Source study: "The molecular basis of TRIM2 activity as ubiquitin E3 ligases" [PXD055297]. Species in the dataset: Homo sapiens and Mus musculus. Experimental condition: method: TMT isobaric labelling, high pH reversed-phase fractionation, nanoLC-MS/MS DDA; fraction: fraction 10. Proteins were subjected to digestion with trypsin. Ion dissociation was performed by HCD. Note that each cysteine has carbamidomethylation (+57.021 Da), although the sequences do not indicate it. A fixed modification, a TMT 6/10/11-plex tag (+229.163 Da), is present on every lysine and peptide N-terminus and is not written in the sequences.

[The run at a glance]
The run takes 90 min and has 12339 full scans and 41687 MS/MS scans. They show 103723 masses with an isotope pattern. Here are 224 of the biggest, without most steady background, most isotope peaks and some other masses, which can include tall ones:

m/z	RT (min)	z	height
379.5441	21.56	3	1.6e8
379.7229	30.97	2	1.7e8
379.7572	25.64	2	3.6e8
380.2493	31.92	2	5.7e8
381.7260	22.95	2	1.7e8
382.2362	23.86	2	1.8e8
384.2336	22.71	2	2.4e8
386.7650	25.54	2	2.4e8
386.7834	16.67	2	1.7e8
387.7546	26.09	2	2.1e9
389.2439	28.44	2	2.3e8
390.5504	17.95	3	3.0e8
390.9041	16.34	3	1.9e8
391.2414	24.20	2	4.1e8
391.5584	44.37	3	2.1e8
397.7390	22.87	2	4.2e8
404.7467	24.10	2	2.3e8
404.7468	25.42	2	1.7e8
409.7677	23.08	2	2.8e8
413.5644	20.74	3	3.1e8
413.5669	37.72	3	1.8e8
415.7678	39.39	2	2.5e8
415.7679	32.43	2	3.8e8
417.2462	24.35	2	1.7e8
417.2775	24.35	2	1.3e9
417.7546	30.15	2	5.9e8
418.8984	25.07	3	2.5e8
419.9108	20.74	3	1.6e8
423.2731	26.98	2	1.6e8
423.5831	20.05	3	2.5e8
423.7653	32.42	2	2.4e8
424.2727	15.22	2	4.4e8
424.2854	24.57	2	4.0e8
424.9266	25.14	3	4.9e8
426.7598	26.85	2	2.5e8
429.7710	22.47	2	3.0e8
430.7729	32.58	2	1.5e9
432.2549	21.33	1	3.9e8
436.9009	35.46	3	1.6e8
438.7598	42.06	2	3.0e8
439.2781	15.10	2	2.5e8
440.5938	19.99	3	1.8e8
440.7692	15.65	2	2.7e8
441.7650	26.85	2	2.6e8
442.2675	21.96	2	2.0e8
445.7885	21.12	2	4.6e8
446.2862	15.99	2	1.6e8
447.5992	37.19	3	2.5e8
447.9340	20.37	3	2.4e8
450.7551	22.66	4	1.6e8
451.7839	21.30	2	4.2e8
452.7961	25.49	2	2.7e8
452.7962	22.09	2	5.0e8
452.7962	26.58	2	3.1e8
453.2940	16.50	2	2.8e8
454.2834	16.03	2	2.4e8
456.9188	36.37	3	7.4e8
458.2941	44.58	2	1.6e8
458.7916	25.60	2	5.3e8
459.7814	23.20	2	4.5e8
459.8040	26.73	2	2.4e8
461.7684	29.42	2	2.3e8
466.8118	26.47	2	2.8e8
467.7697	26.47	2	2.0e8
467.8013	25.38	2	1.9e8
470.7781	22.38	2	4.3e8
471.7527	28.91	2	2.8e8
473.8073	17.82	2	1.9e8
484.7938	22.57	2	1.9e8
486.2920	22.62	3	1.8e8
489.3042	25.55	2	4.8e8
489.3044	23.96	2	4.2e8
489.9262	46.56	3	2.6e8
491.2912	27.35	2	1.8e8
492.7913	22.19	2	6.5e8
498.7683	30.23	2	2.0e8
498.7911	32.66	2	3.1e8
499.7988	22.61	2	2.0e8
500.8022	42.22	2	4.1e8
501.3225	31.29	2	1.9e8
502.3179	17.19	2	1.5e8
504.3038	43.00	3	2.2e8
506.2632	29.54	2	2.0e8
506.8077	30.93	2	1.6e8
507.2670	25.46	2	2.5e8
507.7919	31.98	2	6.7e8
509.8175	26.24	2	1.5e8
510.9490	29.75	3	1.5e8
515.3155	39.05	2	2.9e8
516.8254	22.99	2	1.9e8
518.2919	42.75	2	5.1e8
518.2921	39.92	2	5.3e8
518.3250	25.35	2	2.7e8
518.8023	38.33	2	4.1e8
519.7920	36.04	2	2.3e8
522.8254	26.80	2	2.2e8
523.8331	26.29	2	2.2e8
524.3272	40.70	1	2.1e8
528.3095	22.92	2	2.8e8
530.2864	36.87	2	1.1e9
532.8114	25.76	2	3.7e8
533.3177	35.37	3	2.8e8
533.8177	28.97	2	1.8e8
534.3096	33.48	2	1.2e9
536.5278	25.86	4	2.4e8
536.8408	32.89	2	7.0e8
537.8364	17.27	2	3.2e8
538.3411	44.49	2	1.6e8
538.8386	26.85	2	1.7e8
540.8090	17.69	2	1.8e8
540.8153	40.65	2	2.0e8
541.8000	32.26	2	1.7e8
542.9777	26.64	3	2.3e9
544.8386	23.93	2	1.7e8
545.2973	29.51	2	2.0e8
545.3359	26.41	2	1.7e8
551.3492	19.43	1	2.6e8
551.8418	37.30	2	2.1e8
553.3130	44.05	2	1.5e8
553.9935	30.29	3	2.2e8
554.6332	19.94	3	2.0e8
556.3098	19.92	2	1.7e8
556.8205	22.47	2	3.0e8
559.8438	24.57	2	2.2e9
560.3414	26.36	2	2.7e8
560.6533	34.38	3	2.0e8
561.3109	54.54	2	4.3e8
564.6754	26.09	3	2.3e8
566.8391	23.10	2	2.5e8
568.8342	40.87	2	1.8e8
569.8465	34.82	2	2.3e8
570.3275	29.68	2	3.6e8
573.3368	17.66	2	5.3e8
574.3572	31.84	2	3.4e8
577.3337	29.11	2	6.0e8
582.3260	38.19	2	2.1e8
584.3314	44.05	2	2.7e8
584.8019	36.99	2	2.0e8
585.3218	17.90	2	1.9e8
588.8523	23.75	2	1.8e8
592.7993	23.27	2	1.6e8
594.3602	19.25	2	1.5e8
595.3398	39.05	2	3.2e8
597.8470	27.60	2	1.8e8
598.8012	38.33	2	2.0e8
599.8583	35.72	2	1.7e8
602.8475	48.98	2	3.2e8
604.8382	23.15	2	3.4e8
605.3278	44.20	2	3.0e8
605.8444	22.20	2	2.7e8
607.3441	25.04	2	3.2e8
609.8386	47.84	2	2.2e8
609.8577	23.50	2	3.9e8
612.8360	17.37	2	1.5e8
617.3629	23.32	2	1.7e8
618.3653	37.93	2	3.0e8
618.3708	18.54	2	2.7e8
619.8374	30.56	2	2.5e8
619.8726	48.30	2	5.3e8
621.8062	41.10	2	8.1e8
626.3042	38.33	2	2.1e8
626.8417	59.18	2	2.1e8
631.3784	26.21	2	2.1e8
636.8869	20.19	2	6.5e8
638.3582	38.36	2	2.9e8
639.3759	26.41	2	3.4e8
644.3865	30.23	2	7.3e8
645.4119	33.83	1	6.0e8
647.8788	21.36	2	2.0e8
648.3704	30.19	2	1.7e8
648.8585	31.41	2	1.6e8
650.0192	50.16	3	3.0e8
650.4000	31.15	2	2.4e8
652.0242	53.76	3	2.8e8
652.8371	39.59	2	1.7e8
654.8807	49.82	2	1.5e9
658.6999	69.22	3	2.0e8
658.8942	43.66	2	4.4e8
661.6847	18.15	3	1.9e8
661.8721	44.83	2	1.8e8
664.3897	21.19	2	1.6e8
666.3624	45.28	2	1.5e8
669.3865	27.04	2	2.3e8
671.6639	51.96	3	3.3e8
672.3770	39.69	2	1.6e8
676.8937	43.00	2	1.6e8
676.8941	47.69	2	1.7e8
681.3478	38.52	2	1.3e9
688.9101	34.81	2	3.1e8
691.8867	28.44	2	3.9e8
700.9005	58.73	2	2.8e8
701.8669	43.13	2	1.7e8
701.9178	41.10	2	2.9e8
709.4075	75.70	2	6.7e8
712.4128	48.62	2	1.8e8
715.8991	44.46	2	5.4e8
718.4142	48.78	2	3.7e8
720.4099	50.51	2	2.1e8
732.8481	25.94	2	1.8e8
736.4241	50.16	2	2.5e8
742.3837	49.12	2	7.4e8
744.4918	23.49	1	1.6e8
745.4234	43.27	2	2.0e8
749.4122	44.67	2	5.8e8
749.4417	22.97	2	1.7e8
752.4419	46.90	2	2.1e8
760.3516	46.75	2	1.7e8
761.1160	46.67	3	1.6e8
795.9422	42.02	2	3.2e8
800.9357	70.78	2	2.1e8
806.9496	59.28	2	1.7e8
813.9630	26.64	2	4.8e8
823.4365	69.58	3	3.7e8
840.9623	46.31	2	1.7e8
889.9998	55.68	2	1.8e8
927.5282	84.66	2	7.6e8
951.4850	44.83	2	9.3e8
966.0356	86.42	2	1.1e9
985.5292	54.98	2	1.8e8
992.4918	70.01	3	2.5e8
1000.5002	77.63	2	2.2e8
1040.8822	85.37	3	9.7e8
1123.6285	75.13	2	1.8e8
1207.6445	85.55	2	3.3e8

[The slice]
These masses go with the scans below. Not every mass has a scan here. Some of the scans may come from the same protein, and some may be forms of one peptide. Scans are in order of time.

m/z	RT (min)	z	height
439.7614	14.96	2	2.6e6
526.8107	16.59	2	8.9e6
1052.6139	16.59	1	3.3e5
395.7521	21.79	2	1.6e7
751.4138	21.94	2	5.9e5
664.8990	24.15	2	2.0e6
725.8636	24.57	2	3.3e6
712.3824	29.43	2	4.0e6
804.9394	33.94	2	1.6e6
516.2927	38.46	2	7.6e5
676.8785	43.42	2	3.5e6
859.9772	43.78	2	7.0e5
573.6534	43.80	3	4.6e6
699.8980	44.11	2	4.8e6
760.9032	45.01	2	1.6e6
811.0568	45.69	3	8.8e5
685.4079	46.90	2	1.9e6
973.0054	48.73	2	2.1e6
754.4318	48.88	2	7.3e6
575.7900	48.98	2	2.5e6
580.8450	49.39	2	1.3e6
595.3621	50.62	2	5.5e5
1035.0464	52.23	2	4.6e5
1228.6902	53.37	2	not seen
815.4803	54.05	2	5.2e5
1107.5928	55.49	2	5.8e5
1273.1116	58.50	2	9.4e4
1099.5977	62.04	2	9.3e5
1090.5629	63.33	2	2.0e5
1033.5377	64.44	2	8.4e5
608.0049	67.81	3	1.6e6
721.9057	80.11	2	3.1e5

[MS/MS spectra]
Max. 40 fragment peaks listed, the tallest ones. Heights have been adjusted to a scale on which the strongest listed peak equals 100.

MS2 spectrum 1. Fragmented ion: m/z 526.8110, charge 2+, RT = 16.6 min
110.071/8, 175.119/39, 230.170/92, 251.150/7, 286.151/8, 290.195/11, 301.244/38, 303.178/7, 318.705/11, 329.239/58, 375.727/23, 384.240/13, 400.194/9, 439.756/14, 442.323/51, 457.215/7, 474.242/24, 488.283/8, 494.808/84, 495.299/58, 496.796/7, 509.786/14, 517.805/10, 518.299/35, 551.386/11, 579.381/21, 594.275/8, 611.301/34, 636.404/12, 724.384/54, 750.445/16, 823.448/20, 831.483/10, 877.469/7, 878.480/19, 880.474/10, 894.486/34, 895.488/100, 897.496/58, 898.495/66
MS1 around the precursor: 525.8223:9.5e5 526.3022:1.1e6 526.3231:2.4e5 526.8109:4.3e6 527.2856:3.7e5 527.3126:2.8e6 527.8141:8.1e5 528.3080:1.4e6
Assignments: 175.119 is y_1 +R, 303.178 is y_2 +Q, 474.242 is y_4 +GN, 611.301 is y_5 +H, 724.384 is y_6 +L, 329.239 is b_1 +V, 442.323 is b_2 +L, 579.381 is b_3 +H, 636.404 is b_4 +G, 318.705 is b_4++, 750.445 is b_5 +N, 375.727 is b_5++, 439.756 is b_6++ +Q, 286.151 is y_2-NH3, 400.194 is y_3-NH3, 457.215 is y_4-NH3, 594.275 is y_5-NH3, 301.244 is a_1, 551.386 is a_3, 517.805 is precursor-H2O++, 518.299 is precursor-NH3++, 251.150 is internal LH, 110.071 is Imm-H, 230.170 is intact tag
Leading candidate: VLHGNQR - 99%
Source protein: Large ribosomal subunit protein uL1 (Rpl10a, P53026)

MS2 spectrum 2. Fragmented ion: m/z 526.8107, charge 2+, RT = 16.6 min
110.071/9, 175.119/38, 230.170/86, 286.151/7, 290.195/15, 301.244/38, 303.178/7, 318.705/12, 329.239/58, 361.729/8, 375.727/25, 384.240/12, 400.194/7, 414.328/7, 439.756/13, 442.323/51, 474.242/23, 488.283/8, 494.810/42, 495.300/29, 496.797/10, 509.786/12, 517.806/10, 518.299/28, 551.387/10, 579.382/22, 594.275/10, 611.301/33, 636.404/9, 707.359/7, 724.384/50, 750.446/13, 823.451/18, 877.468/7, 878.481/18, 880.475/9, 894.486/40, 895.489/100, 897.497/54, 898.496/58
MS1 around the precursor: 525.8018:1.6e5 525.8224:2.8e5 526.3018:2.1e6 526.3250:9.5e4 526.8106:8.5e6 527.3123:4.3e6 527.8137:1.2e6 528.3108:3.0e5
The same precursor as scan 1 and at about the same time. Shared peaks include that scan's b_5, b_5++, b_6++, y_1, y_2, y_4, y_5 and y_6.
Assignments: 175.119 is y_1 +R, 303.178 is y_2 +Q, 474.242 is y_4 +GN, 611.301 is y_5 +H, 724.384 is y_6 +L, 329.239 is b_1 +V, 442.323 is b_2 +L, 579.382 is b_3 +H, 636.404 is b_4 +G, 318.705 is b_4++, 750.446 is b_5 +N, 375.727 is b_5++, 439.756 is b_6++ +Q, 286.151 is y_2-NH3, 400.194 is y_3-NH3, 594.275 is y_5-NH3, 707.359 is y_6-NH3, 301.244 is a_1, 414.328 is a_2, 551.387 is a_3, 517.806 is precursor-H2O++, 518.299 is precursor-NH3++, 110.071 is Imm-H, 230.170 is intact tag
Leading candidate: VLHGNQR - 99%
Source protein: Large ribosomal subunit protein uL1 (Rpl10a, P53026)

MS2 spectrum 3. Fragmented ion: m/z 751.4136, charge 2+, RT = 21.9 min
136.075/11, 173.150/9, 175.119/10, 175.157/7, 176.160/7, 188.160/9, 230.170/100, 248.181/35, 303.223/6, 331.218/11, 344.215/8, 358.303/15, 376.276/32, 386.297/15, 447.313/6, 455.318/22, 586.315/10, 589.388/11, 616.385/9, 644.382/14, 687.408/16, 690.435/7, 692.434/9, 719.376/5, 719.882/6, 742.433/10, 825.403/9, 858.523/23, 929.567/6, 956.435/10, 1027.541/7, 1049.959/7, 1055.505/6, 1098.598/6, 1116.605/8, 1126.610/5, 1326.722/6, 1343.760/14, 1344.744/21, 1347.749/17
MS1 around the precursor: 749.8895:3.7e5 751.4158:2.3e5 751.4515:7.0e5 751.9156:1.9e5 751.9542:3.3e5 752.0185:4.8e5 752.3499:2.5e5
Assignments: 376.276 is y_1 +K, 447.313 is y_2 +A, 586.315 is y_8++, 331.218 is b_1 +T, 825.403 is b_5, 956.435 is b_6 +M, 1055.505 is b_7 +V, 303.223 is a_1, 230.170 is intact tag
Leading candidate: THNENMVAK - 99%
Source protein: Large ribosomal subunit protein uL1 (Rpl10a, P53026)

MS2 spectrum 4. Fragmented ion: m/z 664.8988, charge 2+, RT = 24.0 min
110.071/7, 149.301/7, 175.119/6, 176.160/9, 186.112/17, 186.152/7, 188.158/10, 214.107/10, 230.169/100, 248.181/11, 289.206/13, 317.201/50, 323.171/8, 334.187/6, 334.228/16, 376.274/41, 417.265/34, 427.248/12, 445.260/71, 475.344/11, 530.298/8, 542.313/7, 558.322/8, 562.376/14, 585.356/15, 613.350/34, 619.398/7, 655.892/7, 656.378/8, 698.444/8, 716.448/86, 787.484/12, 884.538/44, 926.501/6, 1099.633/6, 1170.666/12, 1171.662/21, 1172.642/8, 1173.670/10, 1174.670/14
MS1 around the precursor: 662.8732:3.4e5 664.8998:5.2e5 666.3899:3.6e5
Assignments: 376.274 is y_1 +K, 475.344 is y_2 +V, 562.376 is y_3 +S, 619.398 is y_4 +G, 716.448 is y_5 +P, 787.484 is y_6 +A, 884.538 is y_7 +P, 317.201 is b_1 +S, 445.260 is b_2 +Q, 542.313 is b_3 +P, 613.350 is b_4 +A, 698.444 is y_5-H2O, 427.248 is b_2-H2O, 289.206 is a_1, 417.265 is a_2, 585.356 is a_4, 655.892 is precursor-H2O++, 323.171 is internal PAPG, 230.169 is intact tag
Leading candidate: SQPAPGSVK - 99%
Source protein: 1-phosphatidylinositol 4,5-bisphosphate phosphodiesterase beta-1 (Plcb1, Q9Z1B3)

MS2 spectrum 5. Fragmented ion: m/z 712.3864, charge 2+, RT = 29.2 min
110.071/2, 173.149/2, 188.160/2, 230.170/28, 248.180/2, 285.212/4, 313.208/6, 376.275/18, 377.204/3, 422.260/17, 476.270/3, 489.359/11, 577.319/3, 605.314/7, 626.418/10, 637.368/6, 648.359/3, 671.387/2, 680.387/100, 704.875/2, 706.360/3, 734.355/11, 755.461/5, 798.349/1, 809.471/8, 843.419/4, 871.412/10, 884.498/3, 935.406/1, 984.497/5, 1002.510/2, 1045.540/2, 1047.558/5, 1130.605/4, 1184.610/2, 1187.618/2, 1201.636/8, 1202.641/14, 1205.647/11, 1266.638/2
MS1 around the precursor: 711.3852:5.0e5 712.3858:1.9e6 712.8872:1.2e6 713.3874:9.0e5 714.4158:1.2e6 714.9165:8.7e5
Assignments: 376.275 is y_1 +K, 489.359 is y_2 +L, 626.418 is y_3 +H, 755.461 is y_4 +E, 884.498 is y_5 +E, 1047.558 is y_6 +Y, 377.204 is b_1 +M(ox), 798.349 is b_4 +YEE, 935.406 is b_5 +H, 476.270 is b_2-CH4SO, 605.314 is b_3-CH4SO, 734.355 is b_4-CH4SO, 871.412 is b_5-CH4SO, 984.497 is b_6-CH4SO, 680.387 is precursor-CH4SO++, 110.071 is Imm-H, 230.170 is intact tag
Leading candidate: M(ox)YEEHLK - 99%
Source protein: Enhancer of rudimentary homolog (Erh, P84089)

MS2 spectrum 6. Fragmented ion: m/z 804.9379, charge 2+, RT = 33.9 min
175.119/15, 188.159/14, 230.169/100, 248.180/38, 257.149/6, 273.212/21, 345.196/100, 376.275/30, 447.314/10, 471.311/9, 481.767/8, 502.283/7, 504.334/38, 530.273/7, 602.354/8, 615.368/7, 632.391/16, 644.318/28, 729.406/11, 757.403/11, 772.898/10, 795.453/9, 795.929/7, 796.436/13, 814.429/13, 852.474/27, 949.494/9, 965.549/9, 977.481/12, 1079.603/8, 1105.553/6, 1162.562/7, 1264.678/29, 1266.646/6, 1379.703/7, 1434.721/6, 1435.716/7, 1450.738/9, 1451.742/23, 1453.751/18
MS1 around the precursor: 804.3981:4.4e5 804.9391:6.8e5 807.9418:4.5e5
Assignments: 376.275 is y_1 +K, 447.314 is y_2 +A, 504.334 is y_3 +G, 632.391 is y_4 +Q, 795.453 is y_5 +Y, 852.474 is y_6 +G, 1079.603 is y_8 +NL, 1264.678 is y_10 +GQ, 345.196 is b_1 +N(deam), 530.273 is b_3 +GQ, 644.318 is b_4 +N, 757.403 is b_5 +L, 814.429 is b_6 +G, 977.481 is b_7 +Y, 1105.553 is b_8 +Q, 1162.562 is b_9 +G, 615.368 is y_4-NH3, 502.283 is a_3, 729.406 is a_5, 949.494 is a_7, 795.929 is precursor-H2O++, 230.169 is intact tag
Leading candidate: N(deam)GQNLGYQGAK - 99%
Source protein: Protein-glucosylgalactosylhydroxylysine glucosidase (Pgghg, Q8BP56)

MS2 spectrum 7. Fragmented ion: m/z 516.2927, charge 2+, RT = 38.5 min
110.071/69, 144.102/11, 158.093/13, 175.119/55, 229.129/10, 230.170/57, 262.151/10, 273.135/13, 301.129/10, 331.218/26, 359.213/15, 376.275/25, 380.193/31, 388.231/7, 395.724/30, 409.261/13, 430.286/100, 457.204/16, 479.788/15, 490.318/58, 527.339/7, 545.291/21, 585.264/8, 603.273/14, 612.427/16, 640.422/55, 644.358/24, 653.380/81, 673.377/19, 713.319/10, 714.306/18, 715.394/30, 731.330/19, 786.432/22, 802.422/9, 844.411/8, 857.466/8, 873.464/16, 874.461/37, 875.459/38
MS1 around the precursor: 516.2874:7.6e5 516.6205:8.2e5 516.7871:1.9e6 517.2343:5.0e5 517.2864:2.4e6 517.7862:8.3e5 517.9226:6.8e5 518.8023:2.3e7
Assignments: 175.119 is y_1 +R, 388.231 is y_4 +AAA, 673.377 is y_6 +WV, 359.213 is b_1 +E, 545.291 is b_2 +W, 644.358 is b_3 +V, 715.394 is b_4 +A, 786.432 is b_5 +A, 857.466 is b_6 +A, 158.093 is y_1-NH3, 229.129 is y_2-NH3, 331.218 is a_1, 230.170 is intact tag
Leading candidate: EWVAAAR - 99%
Source protein: Dipeptidyl peptidase 2 (Dpp7, Q9ET22)

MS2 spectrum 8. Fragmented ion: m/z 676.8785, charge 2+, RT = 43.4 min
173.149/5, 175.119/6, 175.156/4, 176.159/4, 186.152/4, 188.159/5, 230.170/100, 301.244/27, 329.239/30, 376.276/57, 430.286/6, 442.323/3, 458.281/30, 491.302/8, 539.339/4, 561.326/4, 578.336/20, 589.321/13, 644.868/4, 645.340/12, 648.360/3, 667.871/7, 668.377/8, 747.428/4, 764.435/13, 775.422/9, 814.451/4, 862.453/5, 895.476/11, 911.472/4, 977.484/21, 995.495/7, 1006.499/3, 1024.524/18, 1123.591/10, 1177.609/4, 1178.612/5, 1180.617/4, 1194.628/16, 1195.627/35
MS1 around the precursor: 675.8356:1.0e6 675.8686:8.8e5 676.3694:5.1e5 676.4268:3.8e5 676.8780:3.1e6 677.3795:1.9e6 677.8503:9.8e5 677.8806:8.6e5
Assignments: 376.276 is y_1 +K, 491.302 is y_2 +D, 578.336 is y_3 +S, 764.435 is y_5 +SV, 895.476 is y_6 +M, 1024.524 is y_7 +E, 329.239 is b_1 +V, 458.281 is b_2 +E, 589.321 is b_3 +M, 775.422 is b_5 +SV, 862.453 is b_6 +S, 977.484 is b_7 +D, 1006.499 is y_7-H2O, 301.244 is a_1, 430.286 is a_2, 561.326 is a_3, 747.428 is a_5, 667.871 is precursor-H2O++, 230.170 is intact tag, 668.377 is precursor-H2O++ M+1
Leading candidate: VEMSVSDK - 99%
Source protein: tRNA (guanine(27)-N(2))-dimethyltransferase (Trmt1l, A2RSY6)

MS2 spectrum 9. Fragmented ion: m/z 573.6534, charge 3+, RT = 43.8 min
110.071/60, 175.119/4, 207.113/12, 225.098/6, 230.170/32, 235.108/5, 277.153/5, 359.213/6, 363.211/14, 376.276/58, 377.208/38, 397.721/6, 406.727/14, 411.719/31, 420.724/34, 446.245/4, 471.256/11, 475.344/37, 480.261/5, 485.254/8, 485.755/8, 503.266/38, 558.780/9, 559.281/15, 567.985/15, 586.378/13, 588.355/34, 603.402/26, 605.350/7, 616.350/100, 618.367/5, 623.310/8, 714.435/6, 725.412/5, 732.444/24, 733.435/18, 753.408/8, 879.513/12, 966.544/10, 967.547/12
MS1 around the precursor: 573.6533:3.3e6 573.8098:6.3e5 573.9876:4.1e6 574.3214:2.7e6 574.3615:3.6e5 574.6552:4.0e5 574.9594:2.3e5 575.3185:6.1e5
Assignments: 376.276 is y_1 +K, 475.344 is y_2 +V, 603.402 is y_3 +Q, 732.444 is y_4 +E, 879.513 is y_5 +F, 966.544 is y_6 +S, 359.213 is b_1 +E, 446.245 is b_2 +S, 503.266 is b_3 +G, 616.350 is b_4 +L, 753.408 is b_5 +H, 377.208 is b_5++, 420.724 is b_6++ +S, 558.780 is b_8++ +FE, 586.378 is y_3-NH3, 714.435 is y_4-H2O, 485.254 is b_3-H2O, 411.719 is b_6-H2O++, 588.355 is a_4, 725.412 is a_5, 207.113 is internal SF-CO, 225.098 is internal HS, 235.108 is internal SF, 110.071 is Imm-H, 230.170 is intact tag, 967.547 is y_6 M+1
Leading candidate: ESGLHSFEQVK - 99%
Source protein: Long-chain-fatty-acid--CoA ligase 6 (Acsl6, Q91WC3)

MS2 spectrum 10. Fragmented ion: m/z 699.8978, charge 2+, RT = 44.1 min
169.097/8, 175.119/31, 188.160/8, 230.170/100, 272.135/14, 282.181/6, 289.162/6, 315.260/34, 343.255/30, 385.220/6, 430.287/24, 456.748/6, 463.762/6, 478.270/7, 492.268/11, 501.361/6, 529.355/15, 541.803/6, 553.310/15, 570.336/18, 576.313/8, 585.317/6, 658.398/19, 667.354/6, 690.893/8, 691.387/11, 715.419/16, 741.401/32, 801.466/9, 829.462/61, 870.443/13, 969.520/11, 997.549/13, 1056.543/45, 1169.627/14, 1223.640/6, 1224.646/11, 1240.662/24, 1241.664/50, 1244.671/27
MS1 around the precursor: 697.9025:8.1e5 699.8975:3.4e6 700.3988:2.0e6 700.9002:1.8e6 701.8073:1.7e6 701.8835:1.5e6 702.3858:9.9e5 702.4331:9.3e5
Assignments: 175.119 is y_1 +R, 289.162 is y_2 +N, 570.336 is y_5 +PAL, 741.401 is y_7 +GN, 870.443 is y_8 +E, 969.520 is y_9 +V, 1056.543 is y_10 +S, 343.255 is b_1 +I, 430.287 is b_2 +S, 529.355 is b_3 +V, 658.398 is b_4 +E, 715.419 is b_5 +G, 829.462 is b_6 +N, 997.549 is b_8 +PA, 272.135 is y_2-NH3, 385.220 is y_3-NH3, 553.310 is y_5-NH3, 667.354 is y_6-NH3, 315.260 is a_1, 501.361 is a_3, 801.466 is a_6, 690.893 is precursor-H2O++, 691.387 is precursor-NH3++, 169.097 is internal PA, 282.181 is internal PAL, 230.170 is intact tag
Leading candidate: ISVEGNPALNR - 99%
Source protein: Cytoplasmic dynein 1 intermediate chain 2 (Dync1i2, O88487)

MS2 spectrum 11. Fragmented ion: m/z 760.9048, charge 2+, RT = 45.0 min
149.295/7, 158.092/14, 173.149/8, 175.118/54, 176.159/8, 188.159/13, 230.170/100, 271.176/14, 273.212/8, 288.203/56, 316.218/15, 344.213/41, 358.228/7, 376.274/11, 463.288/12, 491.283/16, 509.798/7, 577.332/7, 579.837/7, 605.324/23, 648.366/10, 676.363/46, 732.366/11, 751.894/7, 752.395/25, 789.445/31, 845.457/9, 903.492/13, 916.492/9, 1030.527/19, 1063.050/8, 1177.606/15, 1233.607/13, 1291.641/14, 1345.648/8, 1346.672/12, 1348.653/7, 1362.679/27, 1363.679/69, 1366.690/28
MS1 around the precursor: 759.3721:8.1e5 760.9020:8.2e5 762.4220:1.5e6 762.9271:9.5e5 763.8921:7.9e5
Assignments: 175.118 is y_1 +R, 288.203 is y_2 +I, 732.366 is y_6, 845.457 is y_7 +I, 916.492 is y_8 +A, 1030.527 is y_9 +N, 1177.606 is y_10 +F, 344.213 is b_1 +N, 491.283 is b_2 +F, 605.324 is b_3 +N, 676.363 is b_4 +A, 789.445 is b_5 +I, 903.492 is b_6 +N, 1233.607 is b_9 +NSE, 158.092 is y_1-NH3, 271.176 is y_2-NH3, 316.218 is a_1, 463.288 is a_2, 577.332 is a_3, 648.366 is a_4, 751.894 is precursor-H2O++, 752.395 is precursor-NH3++, 230.170 is intact tag
Leading candidate: NFNAINNSEIR - 99%
Source protein: Leukotriene A-4 hydrolase (Lta4h, P24527)

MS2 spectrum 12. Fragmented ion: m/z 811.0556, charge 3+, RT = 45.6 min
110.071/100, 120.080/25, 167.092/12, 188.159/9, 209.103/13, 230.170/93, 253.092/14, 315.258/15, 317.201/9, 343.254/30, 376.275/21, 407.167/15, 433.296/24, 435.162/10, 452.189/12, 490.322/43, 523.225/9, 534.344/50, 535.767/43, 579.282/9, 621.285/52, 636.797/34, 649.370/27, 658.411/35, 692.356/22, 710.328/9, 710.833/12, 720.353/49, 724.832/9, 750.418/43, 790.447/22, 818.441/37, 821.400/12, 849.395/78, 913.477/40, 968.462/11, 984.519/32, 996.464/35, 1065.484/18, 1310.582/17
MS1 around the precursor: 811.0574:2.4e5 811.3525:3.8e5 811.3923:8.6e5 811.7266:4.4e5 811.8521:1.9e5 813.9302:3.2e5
Assignments: 376.275 is y_1 +K, 433.296 is y_2 +G, 534.344 is y_3 +T, 649.370 is y_4 +D, 750.418 is y_5 +T, 913.477 is y_6 +Y, 984.519 is y_7 +A, 317.201 is b_1 +S, 621.285 is b_4 +CSG, 720.353 is b_5 +V, 849.395 is b_6 +E, 996.464 is b_7 +F, 1065.484 is b_8 +S(-h2o), 1310.582 is b_11 +TSG, 692.356 is a_5, 821.400 is a_6, 968.462 is a_7, 209.103 is internal HA, 110.071 is Imm-H, 120.080 is Imm-F, 230.170 is intact tag
Leading candidate: SCSGVEFS(-h2o)TSGHAYTDTGK - 60% / SCSGVEFSTS(-h2o)GHAYTDTGK - 25% / SCSGVEFST(-h2o)SGHAYTDTGK - 5%
Source protein: Non-selective voltage-gated ion channel VDAC3 (Vdac3, Q60931)

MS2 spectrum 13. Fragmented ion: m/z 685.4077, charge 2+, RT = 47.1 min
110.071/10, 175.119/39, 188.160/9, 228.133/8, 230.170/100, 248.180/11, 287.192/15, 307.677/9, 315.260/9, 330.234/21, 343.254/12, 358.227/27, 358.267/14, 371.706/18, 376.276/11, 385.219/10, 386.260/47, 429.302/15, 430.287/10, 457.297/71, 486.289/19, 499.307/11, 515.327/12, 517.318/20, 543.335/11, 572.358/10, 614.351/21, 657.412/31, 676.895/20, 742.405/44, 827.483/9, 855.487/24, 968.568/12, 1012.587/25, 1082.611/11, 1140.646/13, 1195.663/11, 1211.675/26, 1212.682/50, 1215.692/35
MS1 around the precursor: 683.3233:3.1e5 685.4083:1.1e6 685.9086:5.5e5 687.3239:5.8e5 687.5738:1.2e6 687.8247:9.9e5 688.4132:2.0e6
Assignments: 175.119 is y_1 +R, 515.327 is y_4 +LNL, 1012.587 is y_8, 358.227 is b_1 +Q, 486.289 is b_2 +Q, 614.351 is b_3 +Q, 742.405 is b_4 +Q, 855.487 is b_5 +L, 968.568 is b_6 +L, 1082.611 is b_7 +N, 385.219 is y_3-NH3, 330.234 is a_1, 676.895 is precursor-NH3++, 230.170 is intact tag
Leading candidate: QQQQLLNLR - 99%
Source protein: 1-phosphatidylinositol 4,5-bisphosphate phosphodiesterase beta-1 (Plcb1, Q9Z1B3)

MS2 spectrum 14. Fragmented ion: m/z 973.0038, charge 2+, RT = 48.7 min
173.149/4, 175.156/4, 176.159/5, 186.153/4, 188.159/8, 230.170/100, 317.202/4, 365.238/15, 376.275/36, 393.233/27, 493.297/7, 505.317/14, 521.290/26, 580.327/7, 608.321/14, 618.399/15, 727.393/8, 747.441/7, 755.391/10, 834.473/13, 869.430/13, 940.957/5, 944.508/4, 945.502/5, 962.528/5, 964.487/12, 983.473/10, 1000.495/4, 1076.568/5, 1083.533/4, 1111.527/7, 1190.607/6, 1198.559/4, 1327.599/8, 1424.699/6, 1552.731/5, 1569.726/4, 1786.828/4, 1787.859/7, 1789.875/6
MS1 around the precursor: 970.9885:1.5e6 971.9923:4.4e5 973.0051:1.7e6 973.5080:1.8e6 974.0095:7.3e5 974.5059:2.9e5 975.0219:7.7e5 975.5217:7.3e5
Assignments: 376.275 is y_1 +K, 505.317 is y_2 +E, 618.399 is y_3 +L, 747.441 is y_4 +E, 834.473 is y_5 +S, 962.528 is y_6 +Q, 1076.568 is y_7 +N, 1190.607 is y_8 +N, 1424.699 is y_10 +SF, 393.233 is b_1 +Y, 521.290 is b_2 +Q, 608.321 is b_3 +S, 755.391 is b_4 +F, 869.430 is b_5 +N, 983.473 is b_6 +N, 1111.527 is b_7 +Q, 1198.559 is b_8 +S, 1327.599 is b_9 +E, 1569.726 is b_11 +LE, 944.508 is y_6-H2O, 945.502 is y_6-NH3, 365.238 is a_1, 493.297 is a_2, 580.327 is a_3, 727.393 is a_4, 1083.533 is a_7, 964.487 is precursor-NH3++, 230.170 is intact tag
Leading candidate: YQSFNNQSELEK - 99%
Source protein: DNA primase small subunit (Prim1, P20664)

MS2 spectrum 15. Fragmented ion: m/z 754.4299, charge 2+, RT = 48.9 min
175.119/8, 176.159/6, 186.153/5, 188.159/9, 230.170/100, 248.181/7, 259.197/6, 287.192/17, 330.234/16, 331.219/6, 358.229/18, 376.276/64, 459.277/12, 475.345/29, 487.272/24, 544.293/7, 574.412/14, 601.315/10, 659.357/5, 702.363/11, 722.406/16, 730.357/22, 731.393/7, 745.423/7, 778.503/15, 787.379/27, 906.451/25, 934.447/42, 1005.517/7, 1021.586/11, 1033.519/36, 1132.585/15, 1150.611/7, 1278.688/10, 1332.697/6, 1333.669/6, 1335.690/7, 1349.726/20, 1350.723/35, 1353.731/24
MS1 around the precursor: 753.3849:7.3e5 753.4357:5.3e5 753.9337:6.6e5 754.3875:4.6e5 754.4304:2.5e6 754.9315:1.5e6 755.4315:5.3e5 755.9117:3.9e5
Assignments: 376.276 is y_1 +K, 475.345 is y_2 +V, 574.412 is y_3 +V, 778.503 is y_5 +GF, 1021.586 is y_7 +EN, 358.229 is b_1 +Q, 487.272 is b_2 +E, 730.357 is b_4 +EN, 787.379 is b_5 +G, 934.447 is b_6 +F, 1033.519 is b_7 +V, 1132.585 is b_8 +V, 330.234 is a_1, 459.277 is a_2, 702.363 is a_4, 906.451 is a_6, 1005.517 is a_7, 745.423 is precursor-H2O++, 230.170 is intact tag
Leading candidate: QEENGFVVK - 40% / QEENGVFVK - 35%

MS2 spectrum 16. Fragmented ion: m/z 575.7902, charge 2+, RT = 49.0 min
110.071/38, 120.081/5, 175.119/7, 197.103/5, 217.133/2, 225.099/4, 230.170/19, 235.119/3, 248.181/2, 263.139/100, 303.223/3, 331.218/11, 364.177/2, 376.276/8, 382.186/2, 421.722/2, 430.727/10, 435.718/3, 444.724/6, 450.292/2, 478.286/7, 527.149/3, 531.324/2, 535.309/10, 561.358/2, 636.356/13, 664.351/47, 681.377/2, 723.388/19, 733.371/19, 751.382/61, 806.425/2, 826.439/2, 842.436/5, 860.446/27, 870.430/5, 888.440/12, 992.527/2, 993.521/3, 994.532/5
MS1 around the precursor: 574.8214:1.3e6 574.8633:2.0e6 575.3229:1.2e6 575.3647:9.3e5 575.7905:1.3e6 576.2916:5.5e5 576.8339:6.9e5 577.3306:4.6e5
Assignments: 263.139 is y_2 +PF, 331.218 is b_1 +T, 478.286 is b_2 +F, 535.309 is b_3 +G, 664.351 is b_4 +E, 751.382 is b_5 +S, 888.440 is b_6 +H, 444.724 is b_6++, 382.186 is y_3-H2O, 733.371 is b_5-H2O, 870.430 is b_6-H2O, 435.718 is b_6-H2O++, 303.223 is a_1, 450.292 is a_2, 636.356 is a_4, 723.388 is a_5, 860.446 is a_6, 197.103 is internal SH-CO, 225.099 is internal SH, 235.119 is internal HP, 110.071 is Imm-H, 120.081 is Imm-F, 230.170 is intact tag
Leading candidate: TFGESHPF - 99%
Source protein: Leukotriene A-4 hydrolase (Lta4h, P24527)

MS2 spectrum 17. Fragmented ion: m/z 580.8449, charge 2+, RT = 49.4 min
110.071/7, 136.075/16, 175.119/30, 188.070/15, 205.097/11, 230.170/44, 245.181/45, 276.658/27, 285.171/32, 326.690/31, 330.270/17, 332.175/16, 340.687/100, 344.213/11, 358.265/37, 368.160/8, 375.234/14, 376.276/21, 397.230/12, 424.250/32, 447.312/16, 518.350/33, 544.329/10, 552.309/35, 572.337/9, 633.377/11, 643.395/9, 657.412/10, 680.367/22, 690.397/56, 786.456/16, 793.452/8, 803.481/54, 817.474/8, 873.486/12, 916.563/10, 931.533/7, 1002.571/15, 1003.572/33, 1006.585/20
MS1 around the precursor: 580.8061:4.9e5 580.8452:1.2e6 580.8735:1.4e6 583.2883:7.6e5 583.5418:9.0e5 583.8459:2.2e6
Assignments: 175.119 is y_1 +R, 375.234 is y_3 +SL, 817.474 is y_7, 344.213 is b_1 +N, 544.329 is b_3 +VT, 657.412 is b_4 +L, 786.456 is b_5 +E, 873.486 is b_6 +S, 572.337 is precursor-NH3++, 230.170 is intact tag
Leading candidate: NVTLESLR - 90%
Source protein: Volume-regulated anion channel subunit LRRC8C (Lrrc8c, Q8R502)

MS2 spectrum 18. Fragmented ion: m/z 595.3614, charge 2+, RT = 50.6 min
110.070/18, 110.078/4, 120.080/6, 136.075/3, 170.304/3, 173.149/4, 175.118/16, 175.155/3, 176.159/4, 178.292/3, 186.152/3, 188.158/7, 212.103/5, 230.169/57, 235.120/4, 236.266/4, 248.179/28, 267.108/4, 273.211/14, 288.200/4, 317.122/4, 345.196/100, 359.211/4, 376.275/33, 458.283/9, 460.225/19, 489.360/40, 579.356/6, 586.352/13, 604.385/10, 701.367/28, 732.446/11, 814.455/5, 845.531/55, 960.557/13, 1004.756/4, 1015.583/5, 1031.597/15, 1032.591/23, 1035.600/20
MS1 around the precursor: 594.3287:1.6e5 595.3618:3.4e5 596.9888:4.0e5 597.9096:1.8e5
Assignments: no ion series assigned
Leading candidate: not identified

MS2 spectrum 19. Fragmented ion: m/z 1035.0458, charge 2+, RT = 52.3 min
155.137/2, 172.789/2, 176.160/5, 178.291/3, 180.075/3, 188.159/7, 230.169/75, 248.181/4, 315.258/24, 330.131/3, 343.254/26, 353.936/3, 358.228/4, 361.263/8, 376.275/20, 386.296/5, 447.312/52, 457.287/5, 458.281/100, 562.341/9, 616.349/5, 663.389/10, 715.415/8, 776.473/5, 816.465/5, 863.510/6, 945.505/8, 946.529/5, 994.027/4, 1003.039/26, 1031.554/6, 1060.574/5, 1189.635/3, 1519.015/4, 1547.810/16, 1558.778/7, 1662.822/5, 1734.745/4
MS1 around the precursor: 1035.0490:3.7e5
Assignments: 376.275 is y_1 +K, 447.312 is y_2 +A, 562.341 is y_3 +D, 663.389 is y_4 +T, 776.473 is y_5 +L, 863.510 is y_6 +S, 343.254 is b_1 +I, 458.281 is b_2 +N(deam), 616.349 is b_4 +GT, 715.415 is b_5 +V, 816.465 is b_6 +T, 945.505 is b_7 +E, 1547.810 is y_13-CH4SO, 1558.778 is b_13-CH4SO, 315.258 is a_1, 1003.039 is precursor-CH4SO++, 230.169 is intact tag
Leading candidate: IN(deam)GTVTENM(ox)SLTDAK - 99%
Source protein: Tight junction protein 1 (Tjp1, P39447)

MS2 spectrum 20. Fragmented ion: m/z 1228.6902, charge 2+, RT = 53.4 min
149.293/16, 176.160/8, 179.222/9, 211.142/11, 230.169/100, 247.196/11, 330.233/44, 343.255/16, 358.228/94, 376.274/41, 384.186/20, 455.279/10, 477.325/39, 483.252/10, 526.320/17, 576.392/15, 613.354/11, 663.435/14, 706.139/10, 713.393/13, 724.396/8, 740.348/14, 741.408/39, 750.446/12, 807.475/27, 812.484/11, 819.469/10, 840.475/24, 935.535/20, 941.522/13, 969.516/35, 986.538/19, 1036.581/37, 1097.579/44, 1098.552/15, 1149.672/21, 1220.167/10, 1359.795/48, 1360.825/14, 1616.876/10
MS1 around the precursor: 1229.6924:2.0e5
Assignments: 376.274 is y_1 +K, 477.325 is y_2 +T, 576.392 is y_3 +V, 750.446 is y_5 +SS, 807.475 is y_6 +G, 935.535 is y_7 +Q, 1036.581 is y_8 +T, 1149.672 is y_9 +I, 1359.795 is y_11 +PI, 358.228 is b_1 +Q, 455.279 is b_2 +P, 526.320 is b_3 +A, 613.354 is b_4 +S, 741.408 is b_5 +Q, 840.475 is b_6 +V, 969.516 is b_7 +E, 1097.579 is b_8 +Q, 330.233 is a_1, 812.484 is a_6, 941.522 is a_7, 1220.167 is precursor-NH3++, 211.142 is internal PI, 384.186 is internal PASQ, 483.252 is internal PASQV, 230.169 is intact tag
Leading candidate: QPASQVEQPIITQGSSVTK - 99%
Source protein: BRCA2-interacting transcriptional repressor EMSY (Emsy, Q8BMB0)

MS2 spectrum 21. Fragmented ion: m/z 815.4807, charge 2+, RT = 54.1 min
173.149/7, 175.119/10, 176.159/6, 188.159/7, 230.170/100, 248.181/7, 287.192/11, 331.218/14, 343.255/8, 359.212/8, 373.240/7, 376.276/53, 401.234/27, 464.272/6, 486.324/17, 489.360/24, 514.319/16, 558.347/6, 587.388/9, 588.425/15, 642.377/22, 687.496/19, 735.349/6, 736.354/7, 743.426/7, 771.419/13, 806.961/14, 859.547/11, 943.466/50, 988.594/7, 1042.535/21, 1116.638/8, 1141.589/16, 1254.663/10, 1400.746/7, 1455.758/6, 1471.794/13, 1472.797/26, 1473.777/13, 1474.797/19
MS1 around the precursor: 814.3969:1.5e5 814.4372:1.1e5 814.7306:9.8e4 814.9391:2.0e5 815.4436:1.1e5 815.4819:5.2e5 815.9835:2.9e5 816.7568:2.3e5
Assignments: 376.276 is y_1 +K, 489.360 is y_2 +L, 588.425 is y_3 +V, 687.496 is y_4 +V, 859.547 is y_6 +GD, 988.594 is y_7 +E, 1116.638 is y_8 +Q, 287.192 is b_1 +G, 401.234 is b_2 +N, 514.319 is b_3 +I, 642.377 is b_4 +Q, 771.419 is b_5 +E, 943.466 is b_7 +GD, 1042.535 is b_8 +V, 373.240 is a_2, 486.324 is a_3, 743.426 is a_5, 806.961 is precursor-NH3++, 230.170 is intact tag
Leading candidate: GNIQEGDVVLK - 99%
Source protein: Tight junction protein 1 (Tjp1, P39447)

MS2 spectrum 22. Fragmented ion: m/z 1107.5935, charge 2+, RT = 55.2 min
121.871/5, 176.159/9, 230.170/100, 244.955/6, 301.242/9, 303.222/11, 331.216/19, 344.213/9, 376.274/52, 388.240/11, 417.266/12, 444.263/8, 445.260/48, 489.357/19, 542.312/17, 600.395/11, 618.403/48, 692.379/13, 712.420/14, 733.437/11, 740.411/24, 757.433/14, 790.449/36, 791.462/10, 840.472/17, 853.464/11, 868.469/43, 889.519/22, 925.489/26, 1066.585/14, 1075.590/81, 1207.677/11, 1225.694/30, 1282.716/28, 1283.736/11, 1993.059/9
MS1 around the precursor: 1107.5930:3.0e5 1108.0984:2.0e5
Assignments: 376.274 is y_1 +K, 489.357 is y_2 +L, 618.403 is y_3 +E, 790.449 is y_5 +GD, 889.519 is y_6 +V, 331.216 is b_1 +T, 388.240 is b_2 +G, 445.260 is b_3 +G, 542.312 is b_4 +P, 740.411 is b_6 +PT, 868.469 is b_7 +Q, 925.489 is b_8 +G, 600.395 is y_3-H2O, 1225.694 is y_10-CH4SO, 1282.716 is y_11-CH4SO, 303.222 is a_1, 417.266 is a_3, 712.420 is a_6, 840.472 is a_7, 1075.590 is precursor-CH4SO++, 230.170 is intact tag
Leading candidate: TGGPPTQGPGM(ox)VVGDELK - 65% / TGGPPTQGP(ox)GMVVGDELK - 35%
Source protein: Protein transport protein Sec23B (Sec23b, Q9D662)

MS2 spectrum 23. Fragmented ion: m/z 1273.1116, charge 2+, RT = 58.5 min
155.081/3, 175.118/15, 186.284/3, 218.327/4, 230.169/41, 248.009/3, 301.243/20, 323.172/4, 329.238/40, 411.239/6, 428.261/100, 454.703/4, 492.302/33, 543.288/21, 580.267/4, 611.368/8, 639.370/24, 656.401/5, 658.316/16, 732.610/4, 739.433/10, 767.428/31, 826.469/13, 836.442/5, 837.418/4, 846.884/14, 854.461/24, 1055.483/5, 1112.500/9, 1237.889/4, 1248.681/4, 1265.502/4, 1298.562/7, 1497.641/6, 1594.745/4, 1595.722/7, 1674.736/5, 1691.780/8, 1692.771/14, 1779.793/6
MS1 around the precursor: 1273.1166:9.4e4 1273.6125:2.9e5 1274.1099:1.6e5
Assignments: 175.118 is y_1 +R, 428.261 is y_4 +GPV, 543.288 is y_5 +D, 658.316 is y_6 +D, 1055.483 is y_11, 1112.500 is y_12 +G, 1298.562 is y_14 +GE, 329.238 is b_1 +V, 492.302 is b_2 +Y, 639.370 is b_3 +F, 767.428 is b_4 +Q, 854.461 is b_5 +S, 411.239 is y_4-NH3, 1674.736 is y_19-NH3, 836.442 is b_5-H2O, 301.243 is a_1, 739.433 is a_4, 826.469 is a_5, 155.081 is internal PG, 323.172 is internal PPGA, 230.169 is intact tag
Leading candidate: VYFQSPPGAAGEGPGGADDDGPVR - 99%
Source protein: Protein phosphatase 1 regulatory subunit 14B (Ppp1r14b, Q62084)

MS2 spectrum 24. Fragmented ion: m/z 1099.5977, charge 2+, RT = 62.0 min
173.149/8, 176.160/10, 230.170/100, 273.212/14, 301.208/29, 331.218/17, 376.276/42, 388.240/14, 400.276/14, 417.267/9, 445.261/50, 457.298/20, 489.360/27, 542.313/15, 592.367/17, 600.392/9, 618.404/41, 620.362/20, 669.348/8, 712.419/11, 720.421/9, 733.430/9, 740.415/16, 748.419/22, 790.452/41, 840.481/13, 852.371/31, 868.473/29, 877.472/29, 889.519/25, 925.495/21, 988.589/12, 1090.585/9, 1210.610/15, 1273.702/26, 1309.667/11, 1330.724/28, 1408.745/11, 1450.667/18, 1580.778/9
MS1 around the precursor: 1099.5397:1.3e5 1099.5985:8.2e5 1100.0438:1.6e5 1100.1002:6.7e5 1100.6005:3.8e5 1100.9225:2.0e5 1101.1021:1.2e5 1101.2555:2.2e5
Assignments: 376.276 is y_1 +K, 489.360 is y_2 +L, 618.404 is y_3 +E, 733.430 is y_4 +D, 790.452 is y_5 +G, 889.519 is y_6 +V, 988.589 is y_7 +V, 1273.702 is y_10 +PGM, 1330.724 is y_11 +G, 877.472 is y_15++, 331.218 is b_1 +T, 388.240 is b_2 +G, 445.261 is b_3 +G, 542.313 is b_4 +P, 740.415 is b_6 +PT, 868.473 is b_7 +Q, 925.495 is b_8 +G, 1210.610 is b_11 +PGM, 1309.667 is b_12 +V, 1408.745 is b_13 +V, 600.392 is y_3-H2O, 417.267 is a_3, 712.419 is a_6, 840.481 is a_7, 1090.585 is precursor-H2O++, 230.170 is intact tag
Leading candidate: TGGPPTQGPGMVVGDELK - 99%
Source protein: Protein transport protein Sec23B (Sec23b, Q9D662)

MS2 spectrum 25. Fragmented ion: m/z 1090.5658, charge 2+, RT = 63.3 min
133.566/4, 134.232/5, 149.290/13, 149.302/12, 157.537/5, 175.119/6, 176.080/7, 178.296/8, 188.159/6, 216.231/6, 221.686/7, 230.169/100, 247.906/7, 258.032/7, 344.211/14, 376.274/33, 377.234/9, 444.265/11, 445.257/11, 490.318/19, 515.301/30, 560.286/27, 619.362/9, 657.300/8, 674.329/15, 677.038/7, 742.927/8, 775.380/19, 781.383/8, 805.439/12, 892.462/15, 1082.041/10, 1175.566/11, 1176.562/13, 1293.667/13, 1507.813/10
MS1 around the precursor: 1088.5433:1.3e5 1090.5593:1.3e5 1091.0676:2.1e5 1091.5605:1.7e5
Assignments: 376.274 is y_1 +K, 490.318 is y_2 +N, 619.362 is y_3 +E, 805.439 is y_4 +W, 892.462 is y_5 +S, 344.211 is b_1 +N, 445.257 is b_2 +T, 560.286 is b_3 +D, 674.329 is b_4 +N, 775.380 is b_5 +T, 1175.566 is b_9, 657.300 is b_4-NH3, 1082.041 is precursor-NH3++, 230.169 is intact tag, 1176.562 is b_9 M+1
Leading candidate: NTDNTLGTEISWENK - 99%
Source protein: Non-selective voltage-gated ion channel VDAC3 (Vdac3, Q60931)

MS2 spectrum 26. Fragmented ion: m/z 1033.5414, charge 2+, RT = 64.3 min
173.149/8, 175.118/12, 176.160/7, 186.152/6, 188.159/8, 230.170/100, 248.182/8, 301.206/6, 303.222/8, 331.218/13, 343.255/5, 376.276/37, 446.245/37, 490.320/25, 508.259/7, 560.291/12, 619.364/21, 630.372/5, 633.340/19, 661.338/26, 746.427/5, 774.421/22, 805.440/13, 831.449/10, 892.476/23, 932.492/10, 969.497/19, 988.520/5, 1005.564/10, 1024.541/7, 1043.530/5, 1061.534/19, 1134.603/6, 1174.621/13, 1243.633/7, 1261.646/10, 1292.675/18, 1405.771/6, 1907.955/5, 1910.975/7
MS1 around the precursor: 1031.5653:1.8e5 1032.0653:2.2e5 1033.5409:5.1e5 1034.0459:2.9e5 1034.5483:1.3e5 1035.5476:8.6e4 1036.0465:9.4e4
Compared with scan 25, this peptide measures about 114.05 Da lighter. Recurring here: scan 25's y_1, y_2, y_3, y_4 and y_5. Shifted by that mass: that scan's b_2 to 331.218 (b_1 here), b_3 to 446.245 (b_2 here), b_4 to 560.291 (b_3 here), b_5 to 661.338 (b_4 here), b_9 to 1061.534 (b_8 here).
Assignments: 376.276 is y_1 +K, 490.320 is y_2 +N, 619.364 is y_3 +E, 805.440 is y_4 +W, 892.476 is y_5 +S, 1005.564 is y_6 +I, 1134.603 is y_7 +E, 1292.675 is y_9 +GT, 1405.771 is y_10 +L, 331.218 is b_1 +T, 446.245 is b_2 +D, 560.291 is b_3 +N, 661.338 is b_4 +T, 774.421 is b_5 +L, 831.449 is b_6 +G, 932.492 is b_7 +T, 1061.534 is b_8 +E, 1174.621 is b_9 +I, 1261.646 is b_10 +S, 1043.530 is b_8-H2O, 1243.633 is b_10-H2O, 303.222 is a_1, 633.340 is a_4, 746.427 is a_5, 1024.541 is precursor-H2O++, 230.170 is intact tag
Leading candidate: TDNTLGTEISWENK - 99%
Source protein: Non-selective voltage-gated ion channel VDAC3 (Vdac3, Q60931)

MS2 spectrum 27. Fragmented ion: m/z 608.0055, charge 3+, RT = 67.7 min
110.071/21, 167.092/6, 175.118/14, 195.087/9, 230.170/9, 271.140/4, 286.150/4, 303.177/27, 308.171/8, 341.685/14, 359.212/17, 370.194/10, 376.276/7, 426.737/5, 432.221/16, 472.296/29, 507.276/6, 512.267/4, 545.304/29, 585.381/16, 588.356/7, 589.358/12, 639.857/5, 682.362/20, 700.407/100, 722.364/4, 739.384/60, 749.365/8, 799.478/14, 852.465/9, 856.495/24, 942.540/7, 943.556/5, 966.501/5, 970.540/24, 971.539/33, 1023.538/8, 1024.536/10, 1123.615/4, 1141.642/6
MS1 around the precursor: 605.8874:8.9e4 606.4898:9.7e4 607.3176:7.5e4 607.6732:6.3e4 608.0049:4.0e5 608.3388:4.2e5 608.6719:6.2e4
Assignments: 175.118 is y_1 +R, 303.177 is y_2 +Q, 432.221 is y_3 +E, 545.304 is y_4 +L, 682.362 is y_5 +H, 341.685 is y_5++, 739.384 is y_6 +G, 370.194 is y_6++, 852.465 is y_7 +I, 426.737 is y_7++, 966.501 is y_8 +N, 1023.538 is y_9 +G, 512.267 is y_9++, 359.212 is b_1 +E, 472.296 is b_2 +L, 585.381 is b_3 +L, 700.407 is b_4 +D, 799.478 is b_5 +V, 856.495 is b_6 +G, 970.540 is b_7 +N, 286.150 is y_2-NH3, 722.364 is y_6-NH3, 1123.615 is b_9-NH3, 942.540 is a_7, 167.092 is internal GH-CO, 195.087 is internal GH, 271.140 is internal VGN, 308.171 is internal IGH, 110.071 is Imm-H, 230.170 is intact tag
Leading candidate: ELLDVGNIGHLEQR - 99%
Source protein: 1-phosphatidylinositol 4,5-bisphosphate phosphodiesterase beta-1 (Plcb1, Q9Z1B3)

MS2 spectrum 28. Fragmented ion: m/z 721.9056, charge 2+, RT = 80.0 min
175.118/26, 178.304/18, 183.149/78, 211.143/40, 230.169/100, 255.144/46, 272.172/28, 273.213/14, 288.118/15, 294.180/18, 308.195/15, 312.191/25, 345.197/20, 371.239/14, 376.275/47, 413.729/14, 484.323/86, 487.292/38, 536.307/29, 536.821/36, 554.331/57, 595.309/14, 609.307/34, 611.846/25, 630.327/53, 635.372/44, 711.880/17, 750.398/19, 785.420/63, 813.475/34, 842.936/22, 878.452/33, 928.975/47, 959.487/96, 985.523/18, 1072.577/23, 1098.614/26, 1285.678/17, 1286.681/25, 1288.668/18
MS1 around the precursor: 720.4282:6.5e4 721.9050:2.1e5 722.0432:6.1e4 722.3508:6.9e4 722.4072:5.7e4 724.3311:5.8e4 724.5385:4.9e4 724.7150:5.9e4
Assignments: 175.118 is y_1 +R, 272.172 is y_2 +P, 371.239 is y_3 +V, 484.323 is y_4 +I, 813.475 is y_7 +LTD, 1098.614 is y_10 +GLD, 345.197 is b_1 +D, 630.327 is b_4 +GLD, 959.487 is b_7 +LTD, 1072.577 is b_8 +I, 255.144 is y_2-NH3, 230.169 is intact tag
Leading candidate: DGLDLTDIVPR - 99%
Source protein: Protein patched homolog 1 (Ptch1, Q61115)

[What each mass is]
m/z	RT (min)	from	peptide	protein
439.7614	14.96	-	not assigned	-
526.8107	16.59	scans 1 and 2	VLHGNQR	Rpl10a
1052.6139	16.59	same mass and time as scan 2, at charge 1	VLHGNQR	Rpl10a
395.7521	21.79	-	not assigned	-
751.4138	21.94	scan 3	THNENMVAK	Rpl10a
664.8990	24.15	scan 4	SQPAPGSVK	Plcb1
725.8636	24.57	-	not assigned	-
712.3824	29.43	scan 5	M(ox)YEEHLK	Erh
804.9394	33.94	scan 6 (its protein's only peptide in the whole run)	N(deam)GQNLGYQGAK	Pgghg (rests on one peptide)
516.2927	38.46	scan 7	EWVAAAR	Dpp7
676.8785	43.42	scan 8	VEMSVSDK	Trmt1l
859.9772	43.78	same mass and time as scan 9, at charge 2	ESGLHSFEQVK	Acsl6
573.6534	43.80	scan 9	ESGLHSFEQVK	Acsl6
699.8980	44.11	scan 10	ISVEGNPALNR	Dync1i2
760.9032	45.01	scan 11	NFNAINNSEIR	Lta4h
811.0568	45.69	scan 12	SCSGVEFS(-h2o)TSGHAYTDTGK (site uncertain)	Vdac3
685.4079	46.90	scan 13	QQQQLLNLR	Plcb1
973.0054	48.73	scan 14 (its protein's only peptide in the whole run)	YQSFNNQSELEK	Prim1 (rests on one peptide)
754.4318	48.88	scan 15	QEENGFVVK (only a guess)	-
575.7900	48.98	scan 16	TFGESHPF	Lta4h
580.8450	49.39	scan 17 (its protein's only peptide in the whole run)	NVTLESLR	Lrrc8c (rests on one peptide)
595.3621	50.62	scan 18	not assigned	-
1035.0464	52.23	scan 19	IN(deam)GTVTENM(ox)SLTDAK	Tjp1
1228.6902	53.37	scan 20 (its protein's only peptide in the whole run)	QPASQVEQPIITQGSSVTK	Emsy (rests on one peptide)
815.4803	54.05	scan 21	GNIQEGDVVLK	Tjp1
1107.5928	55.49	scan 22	TGGPPTQGPGM(ox)VVGDELK (site uncertain)	Sec23b
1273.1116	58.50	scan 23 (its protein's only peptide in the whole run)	VYFQSPPGAAGEGPGGADDDGPVR	Ppp1r14b (rests on one peptide)
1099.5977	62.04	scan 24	TGGPPTQGPGMVVGDELK	Sec23b
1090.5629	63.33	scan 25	NTDNTLGTEISWENK	Vdac3
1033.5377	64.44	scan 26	TDNTLGTEISWENK	Vdac3
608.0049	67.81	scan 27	ELLDVGNIGHLEQR	Plcb1
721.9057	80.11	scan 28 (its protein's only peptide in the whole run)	DGLDLTDIVPR	Ptch1 (rests on one peptide)

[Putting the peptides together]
- Scans 1, 2 and 3: 2 peptides of Large ribosomal subunit protein uL1 (Rpl10a, P53026). These scans cover residues 17-23 and 139-147 of its 217 residues.
- Scans 4, 13 and 27: 3 peptides of 1-phosphatidylinositol 4,5-bisphosphate phosphodiesterase beta-1 (Plcb1, Q9Z1B3). These scans cover residues 88-101, 881-889 and 1012-1020 of its 1216 residues.
- Scans 11 and 16: 2 peptides of Leukotriene A-4 hydrolase (Lta4h, P24527). These scans cover residues 356-363 and 526-536 of its 611 residues.
- Scans 12, 25 and 26: 3 peptides of Non-selective voltage-gated ion channel VDAC3 (Vdac3, Q60931). These scans cover residues 35-53 and 76-90 of its 283 residues.
- Scans 19 and 21: 2 peptides of Tight junction protein 1 (Tjp1, P39447). These scans cover residues 221-246 of its 1745 residues.